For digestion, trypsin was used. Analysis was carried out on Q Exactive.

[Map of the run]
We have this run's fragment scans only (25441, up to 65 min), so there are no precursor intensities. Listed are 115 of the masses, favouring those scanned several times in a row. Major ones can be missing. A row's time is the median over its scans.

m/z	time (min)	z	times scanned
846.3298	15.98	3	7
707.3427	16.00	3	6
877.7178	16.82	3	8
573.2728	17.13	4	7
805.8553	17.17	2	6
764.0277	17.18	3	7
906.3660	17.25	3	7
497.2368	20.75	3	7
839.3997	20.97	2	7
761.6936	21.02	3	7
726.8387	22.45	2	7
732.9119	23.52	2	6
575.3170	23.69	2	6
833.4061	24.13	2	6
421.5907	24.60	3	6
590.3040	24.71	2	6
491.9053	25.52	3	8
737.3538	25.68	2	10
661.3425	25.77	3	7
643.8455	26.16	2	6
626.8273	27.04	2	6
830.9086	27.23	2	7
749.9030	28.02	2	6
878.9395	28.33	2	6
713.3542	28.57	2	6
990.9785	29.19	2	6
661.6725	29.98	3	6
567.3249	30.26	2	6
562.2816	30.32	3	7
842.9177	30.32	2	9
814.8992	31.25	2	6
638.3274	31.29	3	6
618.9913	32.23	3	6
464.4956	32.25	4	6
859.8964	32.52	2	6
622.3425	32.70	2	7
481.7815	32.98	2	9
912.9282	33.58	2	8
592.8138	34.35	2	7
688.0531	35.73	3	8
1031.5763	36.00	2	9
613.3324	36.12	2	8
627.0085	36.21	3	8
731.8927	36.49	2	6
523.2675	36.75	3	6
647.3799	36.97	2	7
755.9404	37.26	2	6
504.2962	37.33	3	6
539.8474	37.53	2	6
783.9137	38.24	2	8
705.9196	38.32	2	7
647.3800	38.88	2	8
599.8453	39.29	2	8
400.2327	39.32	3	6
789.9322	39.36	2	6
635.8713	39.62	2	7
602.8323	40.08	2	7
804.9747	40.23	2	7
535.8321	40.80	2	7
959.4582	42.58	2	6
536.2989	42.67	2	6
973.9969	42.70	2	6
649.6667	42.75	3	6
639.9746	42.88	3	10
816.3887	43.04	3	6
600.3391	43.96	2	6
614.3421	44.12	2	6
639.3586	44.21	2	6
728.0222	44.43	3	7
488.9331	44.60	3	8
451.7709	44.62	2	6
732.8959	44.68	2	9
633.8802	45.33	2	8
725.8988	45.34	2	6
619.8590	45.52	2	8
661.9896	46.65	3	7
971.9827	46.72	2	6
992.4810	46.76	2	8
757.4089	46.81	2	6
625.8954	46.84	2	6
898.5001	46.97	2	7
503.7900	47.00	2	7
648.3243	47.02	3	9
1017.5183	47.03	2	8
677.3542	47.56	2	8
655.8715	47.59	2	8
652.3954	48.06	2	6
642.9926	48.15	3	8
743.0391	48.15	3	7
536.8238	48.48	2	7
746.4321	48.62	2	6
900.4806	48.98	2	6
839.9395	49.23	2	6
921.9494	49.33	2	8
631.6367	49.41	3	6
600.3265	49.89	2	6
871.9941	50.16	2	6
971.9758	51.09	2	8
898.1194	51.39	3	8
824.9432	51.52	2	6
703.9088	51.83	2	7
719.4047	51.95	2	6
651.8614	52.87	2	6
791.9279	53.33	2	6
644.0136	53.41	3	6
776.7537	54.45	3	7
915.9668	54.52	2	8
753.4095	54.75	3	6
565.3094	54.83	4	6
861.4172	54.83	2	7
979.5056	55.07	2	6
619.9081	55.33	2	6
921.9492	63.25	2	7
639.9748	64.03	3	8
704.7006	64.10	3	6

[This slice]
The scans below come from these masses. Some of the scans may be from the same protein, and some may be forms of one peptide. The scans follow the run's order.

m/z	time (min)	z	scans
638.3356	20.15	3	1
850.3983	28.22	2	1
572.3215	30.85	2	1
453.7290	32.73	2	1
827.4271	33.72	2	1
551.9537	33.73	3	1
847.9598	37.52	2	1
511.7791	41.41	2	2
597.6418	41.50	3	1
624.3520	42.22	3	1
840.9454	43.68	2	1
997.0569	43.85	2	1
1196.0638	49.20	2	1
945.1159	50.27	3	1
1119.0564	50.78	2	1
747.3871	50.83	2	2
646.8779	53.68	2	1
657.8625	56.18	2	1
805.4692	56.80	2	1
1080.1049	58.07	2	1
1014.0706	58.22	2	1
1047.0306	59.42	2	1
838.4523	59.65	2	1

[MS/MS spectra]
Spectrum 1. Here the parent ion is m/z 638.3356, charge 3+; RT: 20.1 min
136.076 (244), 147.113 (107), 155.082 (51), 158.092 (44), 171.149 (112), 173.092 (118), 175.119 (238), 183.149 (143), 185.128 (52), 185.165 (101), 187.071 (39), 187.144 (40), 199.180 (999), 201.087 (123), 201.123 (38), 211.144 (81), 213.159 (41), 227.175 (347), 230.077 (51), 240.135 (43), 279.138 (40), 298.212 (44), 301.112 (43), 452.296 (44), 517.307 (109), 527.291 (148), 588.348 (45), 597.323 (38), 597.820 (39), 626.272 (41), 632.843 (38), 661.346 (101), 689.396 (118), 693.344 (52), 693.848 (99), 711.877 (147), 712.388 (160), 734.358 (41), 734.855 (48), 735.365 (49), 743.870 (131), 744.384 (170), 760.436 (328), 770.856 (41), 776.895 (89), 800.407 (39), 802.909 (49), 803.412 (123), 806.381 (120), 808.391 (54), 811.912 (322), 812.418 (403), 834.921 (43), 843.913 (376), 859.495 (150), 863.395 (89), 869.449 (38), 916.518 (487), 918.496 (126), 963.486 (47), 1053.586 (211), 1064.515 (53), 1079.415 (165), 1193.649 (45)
Matched peaks:
y1 +R: 175.119
y5: 517.307
y6 +A: 588.348
y7 +T: 689.396
y8 +A: 760.436
y9 +V: 859.495
y10 +G: 916.518
y11 +H: 1053.586
y11²⁺: 527.291
y15²⁺: 693.344
y16²⁺ +T: 743.870
y17²⁺ +E: 808.391
y18²⁺ +A: 843.913
b2 +II: 227.175
b3 +A: 298.212
y1-NH3: 158.092
y16-CH4SO²⁺: 711.877
y16-H2O²⁺: 734.855
y16-NH3²⁺: 735.365
y18-CH4SO²⁺: 811.912
y18-H2O²⁺: 834.921
a2: 199.180
AT-H2O internal: 155.082
AT internal: 173.092
IA internal: 185.128
AE internal: 201.087
TV internal: 201.123
y18-CH4SO²⁺ isotope: 812.418
Candidate: IIAETGAGM(+15.99)HGVATATVAAR - 99%

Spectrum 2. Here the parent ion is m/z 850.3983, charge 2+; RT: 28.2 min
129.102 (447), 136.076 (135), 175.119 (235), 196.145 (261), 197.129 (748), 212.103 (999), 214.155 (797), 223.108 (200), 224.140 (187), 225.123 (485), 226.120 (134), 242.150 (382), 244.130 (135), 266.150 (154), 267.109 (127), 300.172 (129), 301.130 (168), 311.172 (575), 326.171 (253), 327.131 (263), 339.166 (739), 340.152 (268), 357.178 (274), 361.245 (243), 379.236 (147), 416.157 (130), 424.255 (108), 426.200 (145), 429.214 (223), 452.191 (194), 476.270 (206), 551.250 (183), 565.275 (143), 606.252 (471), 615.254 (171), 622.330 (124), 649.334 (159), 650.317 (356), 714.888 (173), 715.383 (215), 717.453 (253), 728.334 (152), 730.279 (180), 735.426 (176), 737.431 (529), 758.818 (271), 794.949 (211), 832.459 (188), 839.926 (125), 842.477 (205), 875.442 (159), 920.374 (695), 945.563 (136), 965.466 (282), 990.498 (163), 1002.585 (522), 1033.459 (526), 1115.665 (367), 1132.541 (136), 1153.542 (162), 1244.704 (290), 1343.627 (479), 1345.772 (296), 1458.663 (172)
Matched peaks:
y5: 606.252
y8 +GQE: 920.374
y9 +I: 1033.459
y10 +V: 1132.541
y12 +PN: 1343.627
y13 +D: 1458.663
b2 +QL: 242.150
b3 +D: 357.178
b2-H2O: 224.140
b2-NH3: 225.123
b3-H2O: 339.166
b3-NH3: 340.152
b5-NH3: 551.250
b6-H2O: 649.334
b6-NH3: 650.317
a2: 214.155
PNV internal: 311.172
LDP internal: 326.171
DPN internal: 327.131
HYD internal: 416.157
PNVI internal: 424.255
DPNV internal: 426.200
GQEH internal: 452.191
immonium Y: 136.076
Candidate: QLDPNVIGQEHYDTA - 90%

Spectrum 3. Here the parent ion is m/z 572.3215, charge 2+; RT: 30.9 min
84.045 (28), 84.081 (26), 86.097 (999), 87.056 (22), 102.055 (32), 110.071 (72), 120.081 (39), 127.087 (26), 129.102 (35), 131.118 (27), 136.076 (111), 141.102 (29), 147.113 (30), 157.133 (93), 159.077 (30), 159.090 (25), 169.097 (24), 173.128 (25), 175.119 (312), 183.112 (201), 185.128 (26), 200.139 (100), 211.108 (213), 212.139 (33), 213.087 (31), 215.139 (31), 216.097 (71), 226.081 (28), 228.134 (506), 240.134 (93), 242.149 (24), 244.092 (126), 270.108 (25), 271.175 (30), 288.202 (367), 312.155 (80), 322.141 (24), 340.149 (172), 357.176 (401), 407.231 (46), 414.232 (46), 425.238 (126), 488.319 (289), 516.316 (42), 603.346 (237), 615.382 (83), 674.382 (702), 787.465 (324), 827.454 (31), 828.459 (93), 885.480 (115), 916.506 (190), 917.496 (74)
Matched peaks:
y1 +R: 175.119
y2 +L: 288.202
y4 +TV: 488.319
y5 +D: 603.346
y6 +A: 674.382
y7 +I: 787.465
y8 +E: 916.506
b2 +LN: 228.134
b3 +E: 357.176
y2-NH3: 271.175
b2-NH3: 211.108
b3-NH3: 340.149
a2: 200.139
IA-CO internal: 157.133
IA internal: 185.128
NE-CO internal: 216.097
NE-H2O internal: 226.081
NE internal: 244.092
immonium E-H2O: 84.045
immonium L/I: 86.097
immonium N: 87.056
immonium E: 102.055
Candidate: LNEIADTVLR - 99%

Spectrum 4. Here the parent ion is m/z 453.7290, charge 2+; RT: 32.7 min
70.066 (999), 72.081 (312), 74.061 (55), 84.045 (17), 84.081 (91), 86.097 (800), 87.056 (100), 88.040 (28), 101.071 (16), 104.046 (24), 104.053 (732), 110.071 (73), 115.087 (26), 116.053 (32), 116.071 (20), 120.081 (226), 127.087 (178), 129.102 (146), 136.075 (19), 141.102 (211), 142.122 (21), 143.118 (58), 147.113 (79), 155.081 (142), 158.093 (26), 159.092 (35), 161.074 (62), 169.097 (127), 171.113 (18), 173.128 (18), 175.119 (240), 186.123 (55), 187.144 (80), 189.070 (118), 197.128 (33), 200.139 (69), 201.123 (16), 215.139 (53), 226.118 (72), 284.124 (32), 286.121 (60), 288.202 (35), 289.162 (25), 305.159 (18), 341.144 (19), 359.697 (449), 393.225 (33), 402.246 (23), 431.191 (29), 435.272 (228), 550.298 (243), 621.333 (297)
Matched peaks:
y1 +R: 175.119
y2 +I: 288.202
y3 +F: 435.272
y4 +D: 550.298
y5 +A: 621.333
y6²⁺ +P: 359.697
b2 +MG: 189.070
b3 +P: 286.121
y1-NH3: 158.093
a2: 161.074
GP-CO internal: 127.087
PA-CO internal: 141.102
GP internal: 155.081
PA internal: 169.097
GPA internal: 226.118
PAD internal: 284.124
GPAD internal: 341.144
PADF internal: 431.191
immonium P: 70.066
immonium L/I: 86.097
immonium D: 88.040
immonium M: 104.053
immonium F: 120.081
Candidate: MGPADFIR - 99%

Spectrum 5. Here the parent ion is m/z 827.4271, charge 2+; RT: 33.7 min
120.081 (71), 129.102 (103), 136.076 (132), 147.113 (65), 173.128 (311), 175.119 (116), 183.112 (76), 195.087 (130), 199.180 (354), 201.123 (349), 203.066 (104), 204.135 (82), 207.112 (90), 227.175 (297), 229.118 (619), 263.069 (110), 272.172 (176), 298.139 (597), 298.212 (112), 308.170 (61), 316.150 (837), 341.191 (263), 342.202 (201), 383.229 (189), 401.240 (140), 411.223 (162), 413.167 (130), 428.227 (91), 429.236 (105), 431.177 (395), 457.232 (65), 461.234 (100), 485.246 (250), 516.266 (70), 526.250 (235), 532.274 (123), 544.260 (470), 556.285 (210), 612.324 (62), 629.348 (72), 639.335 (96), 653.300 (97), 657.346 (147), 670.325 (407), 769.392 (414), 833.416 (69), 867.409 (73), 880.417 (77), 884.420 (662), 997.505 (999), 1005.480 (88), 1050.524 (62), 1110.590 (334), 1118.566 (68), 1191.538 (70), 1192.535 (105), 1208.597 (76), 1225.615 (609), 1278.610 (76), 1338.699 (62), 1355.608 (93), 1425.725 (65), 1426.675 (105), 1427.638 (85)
Matched peaks:
y1 +K: 147.113
y2 +G: 204.135
y3 +H: 341.191
y4 +S: 428.227
y5 +G: 485.246
y6 +A: 556.285
y7 +N: 670.325
y8 +V: 769.392
y9 +D: 884.420
y10 +L: 997.505
y11 +I: 1110.590
y12 +D: 1225.615
y13 +I: 1338.699
y14 +S: 1425.725
b2 +ID: 229.118
b3 +S: 316.150
b4 +I: 429.236
b5 +D: 544.260
b6 +I: 657.346
y1-H2O: 129.102
y7-NH3: 653.300
b3-H2O: 298.139
b4-H2O: 411.223
b5-H2O: 526.250
b6-H2O: 639.335
b12-H2O: 1208.597
a2: 201.123
a4: 401.240
a5: 516.266
a6: 629.348
HG internal: 195.087
DS internal: 203.066
IDI internal: 342.202
DSID internal: 431.177
DILD internal: 457.232
Candidate: IDSIDILDVNAGSHGK - 99%
Apparently also in the isolation window: IIAYGDADAMVAGGAEK [z=2] - b2 227.175, b3 298.212, y5 461.234, y6 532.274, y9 833.416

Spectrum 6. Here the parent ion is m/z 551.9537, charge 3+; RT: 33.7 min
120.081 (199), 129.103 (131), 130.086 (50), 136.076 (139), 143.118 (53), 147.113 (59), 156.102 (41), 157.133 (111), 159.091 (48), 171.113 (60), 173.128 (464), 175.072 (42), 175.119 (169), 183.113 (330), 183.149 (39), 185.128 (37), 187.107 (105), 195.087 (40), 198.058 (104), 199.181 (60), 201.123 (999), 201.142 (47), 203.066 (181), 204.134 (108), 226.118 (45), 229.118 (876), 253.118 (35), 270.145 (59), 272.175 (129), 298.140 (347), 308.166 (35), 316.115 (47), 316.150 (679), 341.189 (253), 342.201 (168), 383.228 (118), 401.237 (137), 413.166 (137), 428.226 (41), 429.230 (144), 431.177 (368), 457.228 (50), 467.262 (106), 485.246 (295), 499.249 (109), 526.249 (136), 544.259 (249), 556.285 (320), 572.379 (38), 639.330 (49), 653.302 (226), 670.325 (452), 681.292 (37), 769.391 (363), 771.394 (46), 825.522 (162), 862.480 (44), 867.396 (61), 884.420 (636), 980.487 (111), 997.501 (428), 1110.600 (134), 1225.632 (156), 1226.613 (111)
Same neutral mass as scan 5, at another charge and at about the same time. The peaks in common include that scan's y5, y6, y7, y8, y9, y10, y11 and y12.
Matched peaks:
y1 +K: 147.113
y2 +G: 204.134
y3 +H: 341.189
y4 +S: 428.226
y5 +G: 485.246
y6 +A: 556.285
y7 +N: 670.325
y8 +V: 769.391
y9 +D: 884.420
y10 +L: 997.501
y10²⁺: 499.249
y11 +I: 1110.600
y12 +D: 1225.632
b2 +ID: 229.118
b3 +S: 316.150
b4 +I: 429.230
b5 +D: 544.259
b12: 1226.613
y1-H2O: 129.103
y1-NH3: 130.086
y2-NH3: 187.107
y7-NH3: 653.302
y9-NH3: 867.396
y10-NH3: 980.487
b3-H2O: 298.140
b5-H2O: 526.249
b6-H2O: 639.330
a2: 201.123
a4: 401.237
DS-CO internal: 175.072
HG internal: 195.087
DS internal: 203.066
IDI internal: 342.201
DSID internal: 431.177
DILD internal: 457.228
Candidate: IDSIDILDVNAGSHGK - 99%

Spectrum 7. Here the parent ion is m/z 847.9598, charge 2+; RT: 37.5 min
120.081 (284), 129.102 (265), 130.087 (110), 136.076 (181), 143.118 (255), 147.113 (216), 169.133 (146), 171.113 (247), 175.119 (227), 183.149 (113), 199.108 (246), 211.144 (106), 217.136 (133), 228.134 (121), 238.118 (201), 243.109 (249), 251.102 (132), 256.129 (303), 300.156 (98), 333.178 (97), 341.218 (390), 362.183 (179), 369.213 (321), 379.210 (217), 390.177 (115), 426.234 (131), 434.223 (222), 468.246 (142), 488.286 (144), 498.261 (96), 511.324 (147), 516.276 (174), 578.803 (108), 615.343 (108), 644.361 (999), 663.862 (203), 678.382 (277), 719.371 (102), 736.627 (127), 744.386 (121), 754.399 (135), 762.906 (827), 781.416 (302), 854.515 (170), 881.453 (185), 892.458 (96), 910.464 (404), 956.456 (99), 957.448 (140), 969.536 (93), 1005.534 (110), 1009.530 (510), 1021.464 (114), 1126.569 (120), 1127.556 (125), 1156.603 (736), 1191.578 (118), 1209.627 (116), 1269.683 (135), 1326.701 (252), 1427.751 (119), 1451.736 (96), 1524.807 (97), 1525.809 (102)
Matched peaks:
y1 +K: 147.113
y3 +GE: 333.178
y4 +T: 434.223
y6 +PL: 644.361
y7 +H: 781.416
y8 +E: 910.464
y9 +V: 1009.530
y10 +F: 1156.603
y10²⁺: 578.803
y11 +L: 1269.683
y12 +G: 1326.701
y12²⁺: 663.862
y13 +T: 1427.751
y14 +P: 1524.807
y14²⁺: 762.906
b2 +GL: 171.113
b4 +PT: 369.213
b5 +G: 426.234
y1-H2O: 129.102
y1-NH3: 130.087
y8-H2O: 892.458
y14-NH3²⁺: 754.399
a2: 143.118
a4: 341.218
LP-CO internal: 183.149
PT internal: 199.108
LP internal: 211.144
PTG-H2O internal: 238.118
PTG internal: 256.129
immonium F: 120.081
y14 isotope: 1525.809
Candidate: GLPTGLFVEHPLTGEK - 99%

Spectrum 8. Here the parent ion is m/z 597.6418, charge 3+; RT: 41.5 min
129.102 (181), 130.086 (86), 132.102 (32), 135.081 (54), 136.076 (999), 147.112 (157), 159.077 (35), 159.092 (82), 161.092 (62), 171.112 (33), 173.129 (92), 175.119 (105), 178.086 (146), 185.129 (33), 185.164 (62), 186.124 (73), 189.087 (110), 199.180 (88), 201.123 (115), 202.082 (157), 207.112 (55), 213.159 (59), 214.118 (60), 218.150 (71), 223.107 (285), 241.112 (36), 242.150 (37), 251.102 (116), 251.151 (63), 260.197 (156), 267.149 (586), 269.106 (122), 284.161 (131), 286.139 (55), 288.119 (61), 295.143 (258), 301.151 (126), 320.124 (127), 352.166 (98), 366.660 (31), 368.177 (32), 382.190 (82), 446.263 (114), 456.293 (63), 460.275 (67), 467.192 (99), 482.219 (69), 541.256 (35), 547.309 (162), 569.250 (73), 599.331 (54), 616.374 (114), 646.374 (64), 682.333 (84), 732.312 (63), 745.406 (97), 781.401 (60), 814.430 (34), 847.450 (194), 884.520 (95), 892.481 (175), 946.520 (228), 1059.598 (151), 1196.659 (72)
Matched peaks:
y1 +K: 147.112
y2 +L: 260.197
y4 +GE: 446.263
y5 +T: 547.309
y6 +V: 646.374
y8 +SN: 847.450
y9 +V: 946.520
y10 +I: 1059.598
y11 +H: 1196.659
y15²⁺: 814.430
b2 +YS: 251.102
b6: 732.312
b6²⁺: 366.660
y1-H2O: 129.102
y1-NH3: 130.086
a2: 223.107
TGE internal: 288.119
SNV internal: 301.151
VMH internal: 368.177
MHI internal: 382.190
NVMH internal: 482.219
immonium Y: 136.076
Candidate: YSNVMHIVSNVTGELK - 99%

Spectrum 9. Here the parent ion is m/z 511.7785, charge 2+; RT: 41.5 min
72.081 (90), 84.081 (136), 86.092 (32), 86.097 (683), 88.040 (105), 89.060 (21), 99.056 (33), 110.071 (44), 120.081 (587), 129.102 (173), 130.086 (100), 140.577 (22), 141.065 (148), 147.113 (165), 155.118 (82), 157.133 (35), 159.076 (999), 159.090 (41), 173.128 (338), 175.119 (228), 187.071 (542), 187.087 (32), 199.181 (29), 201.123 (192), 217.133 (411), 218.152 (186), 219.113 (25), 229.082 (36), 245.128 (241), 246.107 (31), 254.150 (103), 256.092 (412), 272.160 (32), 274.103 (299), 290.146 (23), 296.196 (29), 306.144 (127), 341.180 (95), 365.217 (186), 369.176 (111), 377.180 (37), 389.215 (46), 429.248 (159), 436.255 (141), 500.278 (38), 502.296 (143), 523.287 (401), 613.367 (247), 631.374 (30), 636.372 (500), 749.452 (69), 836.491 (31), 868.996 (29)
Matched peaks:
y1 +K: 147.113
y2 +A: 218.152
y3 +F: 365.217
y4 +A: 436.255
y5 +S: 523.287
y6 +L: 636.372
y7 +L: 749.452
y8 +S: 836.491
b2 +DA: 187.071
b3 +S: 274.103
b5 +LL: 500.278
y1-H2O: 129.102
y1-NH3: 130.086
y2-NH3: 201.123
b3-H2O: 256.092
b4-H2O: 369.176
a1: 88.040
a2: 159.076
a3: 246.107
AF internal: 219.113
ASL-H2O internal: 254.150
ASL internal: 272.160
SAF internal: 306.144
SAFA internal: 377.180
immonium K-NH3: 84.081
immonium L/I: 86.097
immonium F: 120.081
Candidate: DASLLSAFAK - 99%

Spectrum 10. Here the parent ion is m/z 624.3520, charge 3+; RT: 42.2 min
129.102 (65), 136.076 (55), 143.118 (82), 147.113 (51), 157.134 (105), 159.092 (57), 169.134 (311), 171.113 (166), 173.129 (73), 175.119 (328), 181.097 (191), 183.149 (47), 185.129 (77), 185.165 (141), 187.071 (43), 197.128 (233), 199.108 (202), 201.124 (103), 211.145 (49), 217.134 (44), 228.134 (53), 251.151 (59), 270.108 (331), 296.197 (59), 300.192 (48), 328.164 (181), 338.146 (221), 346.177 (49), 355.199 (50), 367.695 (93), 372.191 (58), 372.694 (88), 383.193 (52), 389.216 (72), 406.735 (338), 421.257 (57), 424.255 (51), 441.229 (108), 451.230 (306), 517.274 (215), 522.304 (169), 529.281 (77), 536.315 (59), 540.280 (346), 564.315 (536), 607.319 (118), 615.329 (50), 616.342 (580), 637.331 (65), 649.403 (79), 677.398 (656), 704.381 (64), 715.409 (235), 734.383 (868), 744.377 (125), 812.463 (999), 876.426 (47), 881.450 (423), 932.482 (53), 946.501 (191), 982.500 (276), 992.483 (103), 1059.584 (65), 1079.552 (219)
Matched peaks:
y1 +R: 175.119
y3 +VD: 389.216
y4 +Q: 517.274
y5 +V: 616.342
y6 +V: 715.409
y7 +P: 812.463
y7²⁺: 406.735
b3 +AEH: 338.146
b4 +L: 451.230
b5 +L: 564.315
b6 +L: 677.398
b9 +PGD: 946.501
b10 +I: 1059.584
y3-NH3: 372.191
a6: 649.403
PV-CO internal: 169.134
LP-CO internal: 183.149
PV internal: 197.128
LP internal: 211.145
VQ internal: 228.134
HL internal: 251.151
PGD internal: 270.108
PVV internal: 296.197
LPGD internal: 383.193
PVVQ internal: 424.255
Candidate: AEHLLLPGDIPVVQVDR - 99%
Apparently also in the isolation window: VAPTFPDSIFR [z=2] - b2 171.113, y4 522.304, y5 637.331, y6 734.383, y7 881.450, y8 982.500, y9 1079.552

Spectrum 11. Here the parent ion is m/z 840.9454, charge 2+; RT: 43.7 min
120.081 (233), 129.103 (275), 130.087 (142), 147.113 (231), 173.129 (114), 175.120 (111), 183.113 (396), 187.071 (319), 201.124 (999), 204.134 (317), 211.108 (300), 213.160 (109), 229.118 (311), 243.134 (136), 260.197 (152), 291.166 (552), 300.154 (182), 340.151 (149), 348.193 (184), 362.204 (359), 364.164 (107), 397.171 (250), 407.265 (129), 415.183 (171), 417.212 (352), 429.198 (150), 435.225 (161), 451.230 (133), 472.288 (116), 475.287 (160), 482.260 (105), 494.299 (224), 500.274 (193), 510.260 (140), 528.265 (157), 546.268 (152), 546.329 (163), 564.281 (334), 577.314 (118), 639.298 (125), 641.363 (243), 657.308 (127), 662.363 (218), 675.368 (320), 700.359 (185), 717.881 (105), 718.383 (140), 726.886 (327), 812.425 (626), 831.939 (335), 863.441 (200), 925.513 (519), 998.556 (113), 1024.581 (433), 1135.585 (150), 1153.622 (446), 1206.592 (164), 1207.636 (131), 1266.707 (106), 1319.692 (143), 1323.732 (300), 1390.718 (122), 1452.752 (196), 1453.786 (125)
Matched peaks:
y1 +K: 147.113
y2 +G: 204.134
y3 +S: 291.166
y4 +A: 362.204
y5 +L: 475.287
y6 +A: 546.329
y7 +E: 675.368
y8 +H: 812.425
y9 +L: 925.513
y10 +V: 1024.581
y11 +E: 1153.622
y11²⁺: 577.314
y12 +L: 1266.707
y13 +G: 1323.732
y13²⁺: 662.363
y14 +E: 1452.752
y14²⁺: 726.886
b2 +EV: 229.118
b4 +EG: 415.183
b5 +L: 528.265
b6 +E: 657.308
b11: 1206.592
b12 +L: 1319.692
b13 +A: 1390.718
y1-H2O: 129.103
y1-NH3: 130.087
y14-H2O²⁺: 717.881
y14-NH3²⁺: 718.383
b2-H2O: 211.108
b3-H2O: 340.151
b4-H2O: 397.171
b5-H2O: 510.260
b6-H2O: 639.298
a2: 201.124
a5: 500.274
precursor-H2O²⁺: 831.939
EG internal: 187.071
VL internal: 213.160
LE internal: 243.134
EGL internal: 300.154
EGLE internal: 429.198
LHEA internal: 451.230
Candidate: EVEGLEVLHEALASGK - 99%

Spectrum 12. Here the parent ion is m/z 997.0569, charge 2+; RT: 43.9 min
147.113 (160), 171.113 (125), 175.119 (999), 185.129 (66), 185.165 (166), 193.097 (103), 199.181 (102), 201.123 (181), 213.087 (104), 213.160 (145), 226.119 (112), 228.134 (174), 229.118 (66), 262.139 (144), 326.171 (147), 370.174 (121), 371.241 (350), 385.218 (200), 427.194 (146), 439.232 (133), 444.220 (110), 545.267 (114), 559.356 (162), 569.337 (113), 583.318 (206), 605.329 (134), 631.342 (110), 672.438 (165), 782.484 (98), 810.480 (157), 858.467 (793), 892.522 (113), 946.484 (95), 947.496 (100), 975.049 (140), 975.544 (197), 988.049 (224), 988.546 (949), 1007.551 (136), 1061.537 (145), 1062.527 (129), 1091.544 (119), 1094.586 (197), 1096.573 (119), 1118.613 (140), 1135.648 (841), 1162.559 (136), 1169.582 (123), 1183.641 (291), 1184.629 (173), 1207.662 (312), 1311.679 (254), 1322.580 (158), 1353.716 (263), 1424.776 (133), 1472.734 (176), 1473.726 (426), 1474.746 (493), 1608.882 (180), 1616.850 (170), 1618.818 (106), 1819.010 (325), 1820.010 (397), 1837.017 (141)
Matched peaks:
y1 +R: 175.119
y4 +GPD: 444.220
y5 +T: 545.267
y8 +IIS: 858.467
y11 +PID: 1183.641
y13 +GA: 1311.679
y14 +I: 1424.776
y16 +AL: 1608.882
y18 +VE: 1837.017
b3 +RVE: 385.218
b5 +AL: 569.337
b8 +IGA: 810.480
b11 +PID: 1135.648
b18: 1819.010
y3-NH3: 370.174
y4-NH3: 427.194
y11-H2O²⁺: 583.318
y18-NH3: 1820.010
b4-NH3: 439.232
b11-NH3: 1118.613
a8: 782.484
precursor-H2O²⁺: 988.049
precursor-NH3²⁺: 988.546
IG internal: 171.113
AL internal: 185.129
IS internal: 201.123
PD internal: 213.087
GAP internal: 226.119
VE internal: 229.118
PID internal: 326.171
Candidate: RVEALIGAPIDIISTGPDR - 99%

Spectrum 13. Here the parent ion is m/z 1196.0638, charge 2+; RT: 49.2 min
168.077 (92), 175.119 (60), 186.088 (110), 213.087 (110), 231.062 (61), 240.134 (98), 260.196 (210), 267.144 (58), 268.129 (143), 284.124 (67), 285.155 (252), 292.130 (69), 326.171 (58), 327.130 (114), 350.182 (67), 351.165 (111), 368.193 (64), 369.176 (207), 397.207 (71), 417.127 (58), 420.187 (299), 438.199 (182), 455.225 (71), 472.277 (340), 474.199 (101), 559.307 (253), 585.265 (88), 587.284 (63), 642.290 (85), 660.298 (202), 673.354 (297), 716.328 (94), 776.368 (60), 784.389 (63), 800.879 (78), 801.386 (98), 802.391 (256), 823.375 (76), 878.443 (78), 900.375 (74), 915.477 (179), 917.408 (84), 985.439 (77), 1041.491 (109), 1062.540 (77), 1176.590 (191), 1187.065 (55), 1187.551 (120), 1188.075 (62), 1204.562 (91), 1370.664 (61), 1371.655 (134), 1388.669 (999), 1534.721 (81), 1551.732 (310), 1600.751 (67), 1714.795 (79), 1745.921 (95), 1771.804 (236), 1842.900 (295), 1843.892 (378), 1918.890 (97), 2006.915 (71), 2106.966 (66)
Matched peaks:
y2 +LK: 260.196
y4 +PD: 472.277
y5 +S: 559.307
y6 +N: 673.354
y7 +E: 802.391
y8 +L: 915.477
y9 +F: 1062.540
y10 +N: 1176.590
y12 +PD: 1388.669
y13 +Y: 1551.732
y13²⁺: 776.368
y14 +Y: 1714.795
y15 +G: 1771.804
y16 +F: 1918.890
y18 +TS: 2106.966
b2 +QG: 186.088
b3 +V: 285.155
y7-H2O: 784.389
y12-H2O: 1370.664
y12-NH3: 1371.655
y13-NH3: 1534.721
b2-H2O: 168.077
b3-H2O: 267.144
b3-NH3: 268.129
b4-H2O: 368.193
b4-NH3: 369.176
b5-H2O: 455.225
b7-NH3: 660.298
b9-H2O: 985.439
precursor-H2O²⁺: 1187.065
precursor-NH3²⁺: 1187.551
PD internal: 213.087
SFG internal: 292.130
PDL internal: 326.171
PDN internal: 327.130
PDNF internal: 474.199
PDNFL internal: 587.284
PDNFLE internal: 716.328
Candidate: QGVTSFGYYPDNFLENSPDLK - 99%

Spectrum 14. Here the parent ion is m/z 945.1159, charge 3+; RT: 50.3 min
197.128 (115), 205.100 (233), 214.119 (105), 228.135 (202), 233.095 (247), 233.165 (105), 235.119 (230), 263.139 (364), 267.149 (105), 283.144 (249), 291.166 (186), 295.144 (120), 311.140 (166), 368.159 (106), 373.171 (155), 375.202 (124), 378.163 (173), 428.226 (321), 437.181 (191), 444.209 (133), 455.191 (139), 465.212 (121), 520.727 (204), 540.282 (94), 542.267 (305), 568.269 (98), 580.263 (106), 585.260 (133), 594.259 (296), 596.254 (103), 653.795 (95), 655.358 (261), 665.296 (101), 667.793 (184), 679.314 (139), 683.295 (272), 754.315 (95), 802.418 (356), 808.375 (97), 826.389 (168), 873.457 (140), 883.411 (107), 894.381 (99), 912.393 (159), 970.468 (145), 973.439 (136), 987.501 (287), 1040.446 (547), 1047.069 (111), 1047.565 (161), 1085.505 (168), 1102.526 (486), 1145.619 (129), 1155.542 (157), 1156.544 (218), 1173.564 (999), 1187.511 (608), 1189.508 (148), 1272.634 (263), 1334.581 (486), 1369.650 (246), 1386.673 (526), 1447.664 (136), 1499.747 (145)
Matched peaks:
y3 +SGK: 291.166
y4 +H: 428.226
y5 +N: 542.267
y6 +L: 655.358
y7 +F: 802.418
y8 +A: 873.457
y9 +N: 987.501
y10 +D: 1102.526
y11 +A: 1173.564
y12 +V: 1272.634
y13 +N: 1386.673
y14 +I: 1499.747
b2 +TM: 233.095
b5 +EPH: 596.254
b7 +SA: 754.315
b9 +SA: 912.393
b10 +Q: 1040.446
b10²⁺: 520.727
b11 +F: 1187.511
b11²⁺: 594.259
b12 +F: 1334.581
b12²⁺: 667.793
b13 +I: 1447.664
y9-NH3: 970.468
y10-NH3: 1085.505
y11-H2O: 1155.542
y11-NH3: 1156.544
y13-NH3: 1369.650
b9-H2O: 894.381
b11-H2O²⁺: 585.260
a2: 205.100
NV internal: 214.119
IN internal: 228.135
PH internal: 235.119
FF-CO internal: 267.149
FF internal: 295.144
FIN internal: 375.202
Candidate: TMEPHSASAQFFINVADNAFLNHSGK - 99%

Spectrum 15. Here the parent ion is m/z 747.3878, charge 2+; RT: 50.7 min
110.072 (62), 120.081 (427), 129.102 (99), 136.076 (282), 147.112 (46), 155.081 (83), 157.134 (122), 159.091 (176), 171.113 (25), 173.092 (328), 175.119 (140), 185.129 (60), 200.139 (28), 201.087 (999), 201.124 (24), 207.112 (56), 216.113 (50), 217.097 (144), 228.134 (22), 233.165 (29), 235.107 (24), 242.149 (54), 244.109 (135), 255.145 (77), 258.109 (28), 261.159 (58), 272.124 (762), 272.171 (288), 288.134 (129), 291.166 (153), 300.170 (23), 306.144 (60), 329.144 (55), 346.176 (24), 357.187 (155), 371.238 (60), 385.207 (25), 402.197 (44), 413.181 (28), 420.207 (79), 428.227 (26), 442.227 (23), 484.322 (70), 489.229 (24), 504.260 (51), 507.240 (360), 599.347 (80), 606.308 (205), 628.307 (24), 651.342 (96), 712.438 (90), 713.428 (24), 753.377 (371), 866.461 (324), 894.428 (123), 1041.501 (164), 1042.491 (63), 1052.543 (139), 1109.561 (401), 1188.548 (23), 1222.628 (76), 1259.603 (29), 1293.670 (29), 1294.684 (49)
Matched peaks:
y1 +K: 147.112
y3 +GS: 291.166
y4 +E: 420.207
y5 +S: 507.240
y6 +V: 606.308
y7 +F: 753.377
y8 +L: 866.461
y9 +W: 1052.543
y10 +G: 1109.561
y12 +AL: 1293.670
b2 +AE: 201.087
b3 +A: 272.124
b4 +L: 385.207
b5 +G: 442.227
b6 +W: 628.307
y1-H2O: 129.102
y4-H2O: 402.197
y5-H2O: 489.229
a2: 173.092
AL-CO internal: 157.134
LG internal: 171.113
AL internal: 185.129
GW-CO internal: 216.113
LF-CO internal: 233.165
ALG internal: 242.149
GW internal: 244.109
LF internal: 261.159
WL internal: 300.170
ALGW internal: 428.227
GWLF internal: 504.260
immonium F: 120.081
immonium W: 159.091
Candidate: AEALGWLFVSEGSK - 65%; or AEALGWIFVSEGSK - 35%
Mass alone cannot separate the I and L versions.

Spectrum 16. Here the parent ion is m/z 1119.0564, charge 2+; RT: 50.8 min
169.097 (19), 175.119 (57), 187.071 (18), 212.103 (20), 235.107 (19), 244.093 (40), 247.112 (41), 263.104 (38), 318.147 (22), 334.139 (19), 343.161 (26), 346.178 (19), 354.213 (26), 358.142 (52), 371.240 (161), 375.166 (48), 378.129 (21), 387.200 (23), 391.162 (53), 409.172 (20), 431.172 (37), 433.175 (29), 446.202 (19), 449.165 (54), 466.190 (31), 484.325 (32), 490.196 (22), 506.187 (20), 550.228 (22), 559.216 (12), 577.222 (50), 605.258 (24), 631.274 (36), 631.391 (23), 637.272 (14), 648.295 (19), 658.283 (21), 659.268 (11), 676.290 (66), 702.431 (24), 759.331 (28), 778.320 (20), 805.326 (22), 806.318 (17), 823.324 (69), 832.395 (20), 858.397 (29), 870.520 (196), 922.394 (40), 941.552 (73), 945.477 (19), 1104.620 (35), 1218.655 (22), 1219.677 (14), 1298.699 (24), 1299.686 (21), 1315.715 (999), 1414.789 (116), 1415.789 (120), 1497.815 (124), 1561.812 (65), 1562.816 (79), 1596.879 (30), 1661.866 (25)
Matched peaks:
y1 +R: 175.119
y3 +PV: 371.240
y4 +I: 484.325
y5 +F: 631.391
y6 +A: 702.431
y8 +PA: 870.520
y9 +A: 941.552
y10 +Y: 1104.620
y11 +N: 1218.655
y12 +P: 1315.715
y13 +V: 1414.789
y14 +M(+15.99): 1561.812
b2 +AD: 187.071
b3 +F: 334.139
b4 +D: 449.165
b5 +Q: 577.222
b6 +V: 676.290
b7 +M(+15.99): 823.324
b8 +V: 922.394
y3-NH3: 354.213
y12-NH3: 1298.699
y14-CH4SO: 1497.815
y15-CH4SO: 1596.879
b5-H2O: 559.216
b6-H2O: 658.283
b6-NH3: 659.268
b7-CH4SO: 759.331
b7-H2O: 805.326
b8-CH4SO: 858.397
a6: 648.295
AP internal: 169.097
PN internal: 212.103
YA internal: 235.107
DQ internal: 244.093
VM(+15.99) internal: 247.112
DF internal: 263.104
DQV internal: 343.161
VM(+15.99)V internal: 346.178
QVM(+15.99) internal: 375.166
DFD internal: 378.129
PAAF internal: 387.200
FDQ internal: 391.162
PNYA internal: 446.202
DQVM(+15.99) internal: 490.196
DFDQ internal: 506.187
y13 isotope: 1415.789
y14 isotope: 1562.816
Candidate: ADFDQVM(+15.99)VPNYAPAAFIPVR - 99%

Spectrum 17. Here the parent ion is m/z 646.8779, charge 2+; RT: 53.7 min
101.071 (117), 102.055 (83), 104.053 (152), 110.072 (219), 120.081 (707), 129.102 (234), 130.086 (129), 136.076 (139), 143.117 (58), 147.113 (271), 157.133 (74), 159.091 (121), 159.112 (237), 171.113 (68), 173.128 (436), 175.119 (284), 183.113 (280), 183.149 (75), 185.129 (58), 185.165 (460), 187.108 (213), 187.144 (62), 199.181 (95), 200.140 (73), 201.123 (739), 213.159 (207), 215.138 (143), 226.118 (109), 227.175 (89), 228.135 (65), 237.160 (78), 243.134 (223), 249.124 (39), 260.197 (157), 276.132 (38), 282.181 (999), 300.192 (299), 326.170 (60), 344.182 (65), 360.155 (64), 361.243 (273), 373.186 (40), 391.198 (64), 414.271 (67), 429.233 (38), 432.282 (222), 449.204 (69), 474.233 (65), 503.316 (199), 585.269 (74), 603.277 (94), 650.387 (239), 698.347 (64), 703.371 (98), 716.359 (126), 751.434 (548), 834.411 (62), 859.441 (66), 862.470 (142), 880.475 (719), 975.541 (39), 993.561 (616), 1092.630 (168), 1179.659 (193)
Matched peaks:
y1 +K: 147.113
y2 +L: 260.197
y3 +T: 361.243
y4 +A: 432.282
y5 +A: 503.316
y6 +F: 650.387
y7 +T: 751.434
y8 +E: 880.475
y9 +L: 993.561
y10 +V: 1092.630
y11 +S: 1179.659
b2 +IS: 201.123
b3 +V: 300.192
y1-H2O: 129.102
y1-NH3: 130.086
y4-H2O: 414.271
y8-H2O: 862.470
b2-H2O: 183.113
b3-H2O: 282.181
a2: 173.128
SV-CO internal: 159.112
VL-CO internal: 185.165
SV internal: 187.108
TL-CO internal: 187.144
VL internal: 213.159
TL internal: 215.138
LE internal: 243.134
TF internal: 249.124
LET-H2O internal: 326.170
LET internal: 344.182
TFAA internal: 391.198
SVLE internal: 429.233
ETFA internal: 449.204
immonium E: 102.055
immonium F: 120.081
Candidate: ISVLETFAATLK - 99%

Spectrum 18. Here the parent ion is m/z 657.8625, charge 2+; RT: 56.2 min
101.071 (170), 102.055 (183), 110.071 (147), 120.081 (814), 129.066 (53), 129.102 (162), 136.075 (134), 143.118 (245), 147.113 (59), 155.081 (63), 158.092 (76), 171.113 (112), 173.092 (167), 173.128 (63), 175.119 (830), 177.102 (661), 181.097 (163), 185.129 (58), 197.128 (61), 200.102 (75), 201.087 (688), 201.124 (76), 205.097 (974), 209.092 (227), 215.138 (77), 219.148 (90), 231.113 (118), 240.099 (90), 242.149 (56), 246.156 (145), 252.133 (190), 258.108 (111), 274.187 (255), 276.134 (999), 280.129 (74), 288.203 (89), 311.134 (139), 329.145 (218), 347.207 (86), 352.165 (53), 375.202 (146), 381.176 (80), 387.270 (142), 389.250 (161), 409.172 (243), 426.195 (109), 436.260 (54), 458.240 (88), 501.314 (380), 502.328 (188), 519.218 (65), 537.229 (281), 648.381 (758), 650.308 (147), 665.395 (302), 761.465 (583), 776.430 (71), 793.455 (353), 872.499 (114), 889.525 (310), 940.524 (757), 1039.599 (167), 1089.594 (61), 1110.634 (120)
Matched peaks:
y1 +R: 175.119
y2 +L: 288.203
y3 +T: 389.250
y5 +YL: 665.395
y6 +Q: 793.455
y7 +F: 940.524
y8 +V: 1039.599
y9 +A: 1110.634
b2 +GF: 205.097
b3 +A: 276.134
b4 +V: 375.202
y1-NH3: 158.092
y6-NH3: 776.430
a2: 177.102
a4: 347.207
AV-CO internal: 143.118
AV internal: 171.113
LT-H2O internal: 197.128
LT internal: 215.138
immonium Q: 101.071
immonium F: 120.081
immonium Y: 136.075
Candidate: GFAVFQYLTLR - 99%

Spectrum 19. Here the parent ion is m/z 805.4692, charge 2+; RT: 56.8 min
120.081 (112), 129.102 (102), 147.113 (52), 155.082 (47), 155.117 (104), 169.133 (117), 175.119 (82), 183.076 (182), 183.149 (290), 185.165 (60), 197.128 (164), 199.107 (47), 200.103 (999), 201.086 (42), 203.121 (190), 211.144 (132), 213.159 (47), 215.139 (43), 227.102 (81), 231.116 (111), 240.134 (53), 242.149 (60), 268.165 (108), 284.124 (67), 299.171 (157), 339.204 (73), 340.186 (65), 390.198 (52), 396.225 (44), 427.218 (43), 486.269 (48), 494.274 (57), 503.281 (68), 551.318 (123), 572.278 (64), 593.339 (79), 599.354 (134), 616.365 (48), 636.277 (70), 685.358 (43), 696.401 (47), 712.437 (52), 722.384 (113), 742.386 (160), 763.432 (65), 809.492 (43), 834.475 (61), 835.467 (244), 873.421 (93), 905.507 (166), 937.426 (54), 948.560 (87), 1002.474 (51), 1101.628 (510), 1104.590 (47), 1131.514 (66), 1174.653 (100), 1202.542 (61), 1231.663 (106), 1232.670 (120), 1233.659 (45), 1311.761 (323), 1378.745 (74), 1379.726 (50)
Matched peaks:
y1 +K: 147.113
y3 +NE: 390.198
y4 +L: 503.281
y5 +L: 616.365
y6 +F: 763.432
y7 +A: 834.475
y8 +A: 905.507
y10 +PV: 1101.628
y10²⁺: 551.318
y12 +PI: 1311.761
b2 +AQ: 200.103
b3 +V: 299.171
b4 +P: 396.225
y1-H2O: 129.102
y9-NH3²⁺: 494.274
b2-NH3: 183.076
VP-CO internal: 169.133
PI-CO internal: 183.149
VP internal: 197.128
PI internal: 211.144
VAA internal: 242.149
PVA internal: 268.165
PVAA internal: 339.204
PVAAF internal: 486.269
PVAAFL internal: 599.354
immonium F: 120.081
Candidate: AQVPIPVAAFLLNEK - 99%

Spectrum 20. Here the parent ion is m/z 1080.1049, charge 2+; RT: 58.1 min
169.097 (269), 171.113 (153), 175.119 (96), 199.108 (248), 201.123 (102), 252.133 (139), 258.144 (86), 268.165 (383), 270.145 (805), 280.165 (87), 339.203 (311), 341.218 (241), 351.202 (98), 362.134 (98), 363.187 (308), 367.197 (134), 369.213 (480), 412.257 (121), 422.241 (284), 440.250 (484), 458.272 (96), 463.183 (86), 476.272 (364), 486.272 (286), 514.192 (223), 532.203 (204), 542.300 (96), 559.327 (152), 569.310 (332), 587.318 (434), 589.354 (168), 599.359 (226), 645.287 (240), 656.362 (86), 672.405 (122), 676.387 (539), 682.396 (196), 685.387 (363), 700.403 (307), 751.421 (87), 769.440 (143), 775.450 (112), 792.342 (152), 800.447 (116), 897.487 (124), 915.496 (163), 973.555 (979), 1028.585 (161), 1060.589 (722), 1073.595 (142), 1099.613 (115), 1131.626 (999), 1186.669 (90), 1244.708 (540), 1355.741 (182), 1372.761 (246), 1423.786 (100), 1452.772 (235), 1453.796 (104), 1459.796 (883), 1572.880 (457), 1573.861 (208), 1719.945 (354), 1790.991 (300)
Matched peaks:
y3 +SEK: 363.187
y4 +L: 476.272
y5 +I: 589.354
y6 +S: 676.387
y7 +V: 775.450
y9 +PT: 973.555
y10 +S: 1060.589
y11 +A: 1131.626
y12 +L: 1244.708
y13 +Q: 1372.761
y14 +S: 1459.796
y15 +L: 1572.880
y16 +F: 1719.945
y17 +A: 1790.991
b2 +TP: 199.108
b3 +A: 270.145
b4 +V: 369.213
b5 +A: 440.250
b6 +F: 587.318
b7 +L: 700.403
b9 +SQ: 915.496
b10 +L: 1028.585
b11 +A: 1099.613
y2-H2O: 258.144
y13-NH3: 1355.741
b3-H2O: 252.133
b4-H2O: 351.202
b5-H2O: 422.241
b6-H2O: 569.310
b7-H2O: 682.396
b9-H2O: 897.487
a2: 171.113
a4: 341.218
a5: 412.257
a6: 559.327
a7: 672.405
PA internal: 169.097
LS internal: 201.123
PAV internal: 268.165
PAVA internal: 339.203
PAVAF internal: 486.272
Candidate: TPAVAFLSQLASPTVSILSEK - 99%

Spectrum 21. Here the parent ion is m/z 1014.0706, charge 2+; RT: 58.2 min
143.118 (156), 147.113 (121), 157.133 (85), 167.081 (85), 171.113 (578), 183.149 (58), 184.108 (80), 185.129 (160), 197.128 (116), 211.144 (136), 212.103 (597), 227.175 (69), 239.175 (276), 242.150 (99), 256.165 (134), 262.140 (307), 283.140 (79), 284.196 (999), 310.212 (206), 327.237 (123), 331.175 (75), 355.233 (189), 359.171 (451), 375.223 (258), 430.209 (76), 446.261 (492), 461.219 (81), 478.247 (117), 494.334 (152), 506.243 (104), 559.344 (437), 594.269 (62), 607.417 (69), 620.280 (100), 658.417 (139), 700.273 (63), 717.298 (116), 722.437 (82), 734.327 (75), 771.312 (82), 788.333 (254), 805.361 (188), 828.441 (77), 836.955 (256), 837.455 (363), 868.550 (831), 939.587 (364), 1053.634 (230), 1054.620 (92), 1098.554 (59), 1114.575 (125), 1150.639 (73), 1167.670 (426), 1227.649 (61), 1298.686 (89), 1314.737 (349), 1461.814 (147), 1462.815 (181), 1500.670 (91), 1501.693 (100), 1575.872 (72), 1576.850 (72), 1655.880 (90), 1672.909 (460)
Matched peaks:
y1 +K: 147.113
y2 +D: 262.140
y3 +L: 375.223
y4 +A: 446.261
y5 +L: 559.344
y6 +V: 658.417
y8 +PL: 868.550
y9 +A: 939.587
y10 +N: 1053.634
y11 +N: 1167.670
y12 +F: 1314.737
y13 +F: 1461.814
y15 +PN: 1672.909
y15²⁺: 836.955
b2 +VA: 171.113
b3 +L: 284.196
b4 +A: 355.233
y11-NH3: 1150.639
y15-NH3: 1655.880
y15-NH3²⁺: 828.441
a2: 143.118
a4: 327.237
AL-CO internal: 157.133
PL-CO internal: 183.149
PN-CO internal: 184.108
AL internal: 185.129
PL internal: 211.144
PN internal: 212.103
ALA internal: 256.165
APN internal: 283.140
PLV internal: 310.212
PNF internal: 359.171
APNF internal: 430.209
PLVLA internal: 494.334
PNFF internal: 506.243
PLVLAL internal: 607.417
PNFFN internal: 620.280
PNFFNN internal: 734.327
y15²⁺ isotope: 837.455
y13 isotope: 1462.815
Candidate: VALAPNFFNNAPLVLALDK - 99%

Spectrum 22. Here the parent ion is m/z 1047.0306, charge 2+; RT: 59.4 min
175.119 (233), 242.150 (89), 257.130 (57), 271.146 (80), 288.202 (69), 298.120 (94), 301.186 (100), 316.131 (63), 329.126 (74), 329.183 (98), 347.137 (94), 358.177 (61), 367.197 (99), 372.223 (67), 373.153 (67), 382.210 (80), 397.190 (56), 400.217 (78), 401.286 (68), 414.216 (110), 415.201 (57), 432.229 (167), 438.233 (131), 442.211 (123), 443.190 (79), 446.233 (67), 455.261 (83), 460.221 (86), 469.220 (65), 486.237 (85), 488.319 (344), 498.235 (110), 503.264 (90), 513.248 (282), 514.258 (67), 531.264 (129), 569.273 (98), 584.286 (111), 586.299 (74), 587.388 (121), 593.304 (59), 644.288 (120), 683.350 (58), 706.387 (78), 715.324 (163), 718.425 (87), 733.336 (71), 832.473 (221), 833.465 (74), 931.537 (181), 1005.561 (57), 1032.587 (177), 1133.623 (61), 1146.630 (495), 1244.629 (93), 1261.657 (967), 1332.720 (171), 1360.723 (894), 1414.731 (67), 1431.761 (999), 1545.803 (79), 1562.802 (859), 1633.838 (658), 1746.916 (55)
Matched peaks:
y1 +R: 175.119
y2 +L: 288.202
y3 +L: 401.286
y4 +S: 488.319
y5 +V: 587.388
y6 +M: 718.425
y7 +N: 832.473
y8 +V: 931.537
y9 +T: 1032.587
y10 +N: 1146.630
y11 +D: 1261.657
y12 +V: 1360.723
y13 +A: 1431.761
y14 +M: 1562.802
y15 +A: 1633.838
y16 +L: 1746.916
b4: 347.137
b5 +L: 460.221
b6 +A: 531.264
b8 +MA: 733.336
y11-NH3: 1244.629
y13-NH3: 1414.731
b4-H2O: 329.126
b5-H2O: 442.211
b6-H2O: 513.248
b7-H2O: 644.288
b8-H2O: 715.324
a5: 432.229
a6: 503.264
GLA internal: 242.150
GTGL internal: 329.183
Candidate: MGTGLAMAVDNTVNMVSLLR - 99%

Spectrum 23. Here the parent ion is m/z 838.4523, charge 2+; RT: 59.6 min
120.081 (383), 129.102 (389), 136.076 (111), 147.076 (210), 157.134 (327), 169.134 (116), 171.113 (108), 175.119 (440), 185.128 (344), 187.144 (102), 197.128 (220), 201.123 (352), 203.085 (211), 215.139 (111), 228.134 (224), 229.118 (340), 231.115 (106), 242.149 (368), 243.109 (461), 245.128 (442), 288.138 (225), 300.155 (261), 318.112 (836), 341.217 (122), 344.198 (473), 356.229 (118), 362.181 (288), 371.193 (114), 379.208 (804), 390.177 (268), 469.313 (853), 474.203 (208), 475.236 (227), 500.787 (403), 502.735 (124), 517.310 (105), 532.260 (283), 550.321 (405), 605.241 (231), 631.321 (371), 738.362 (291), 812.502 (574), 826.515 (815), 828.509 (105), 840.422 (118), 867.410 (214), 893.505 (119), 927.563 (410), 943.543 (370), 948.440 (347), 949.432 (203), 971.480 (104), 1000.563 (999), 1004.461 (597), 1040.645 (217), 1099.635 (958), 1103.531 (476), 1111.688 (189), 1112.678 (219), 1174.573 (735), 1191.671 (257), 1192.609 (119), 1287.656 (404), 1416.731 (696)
Matched peaks:
y2 +AG: 147.076
b3 +KVQ: 356.229
b4 +L: 469.313
b7 +PFV: 812.502
b8 +M: 943.543
b9 +G: 1000.563
b9²⁺: 500.787
b10 +V: 1099.635
b10²⁺: 550.321
b13 +MAD: 1416.731
y3-H2O: 242.149
VMG internal: 288.138
ADL internal: 300.155
MAD internal: 318.112
VQL internal: 341.217
PFV internal: 344.198
ADLA internal: 371.193
PFVM internal: 475.236
PFVMG internal: 532.260
immonium F: 120.081
Candidate: KVQLPFVMGVMADLAG - 99%

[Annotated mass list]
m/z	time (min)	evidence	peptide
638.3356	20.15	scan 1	IIAETGAGM(+15.99)HGVATATVAAR
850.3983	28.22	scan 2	QLDPNVIGQEHYDTA
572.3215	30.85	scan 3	LNEIADTVLR
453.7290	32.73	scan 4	MGPADFIR
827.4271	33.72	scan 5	IDSIDILDVNAGSHGK
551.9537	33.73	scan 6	IDSIDILDVNAGSHGK
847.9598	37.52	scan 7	GLPTGLFVEHPLTGEK
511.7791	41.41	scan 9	DASLLSAFAK
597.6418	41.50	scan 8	YSNVMHIVSNVTGELK
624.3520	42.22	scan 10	AEHLLLPGDIPVVQVDR
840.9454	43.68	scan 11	EVEGLEVLHEALASGK
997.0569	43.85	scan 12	RVEALIGAPIDIISTGPDR
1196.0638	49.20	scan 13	QGVTSFGYYPDNFLENSPDLK
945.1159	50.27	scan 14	TMEPHSASAQFFINVADNAFLNHSGK
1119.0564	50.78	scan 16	ADFDQVM(+15.99)VPNYAPAAFIPVR
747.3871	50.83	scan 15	AEALGWLFVSEGSK (I or L uncertain)
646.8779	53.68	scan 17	ISVLETFAATLK
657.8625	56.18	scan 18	GFAVFQYLTLR
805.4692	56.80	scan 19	AQVPIPVAAFLLNEK
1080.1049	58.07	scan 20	TPAVAFLSQLASPTVSILSEK
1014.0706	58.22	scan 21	VALAPNFFNNAPLVLALDK
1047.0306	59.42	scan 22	MGTGLAMAVDNTVNMVSLLR
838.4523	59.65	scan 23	KVQLPFVMGVMADLAG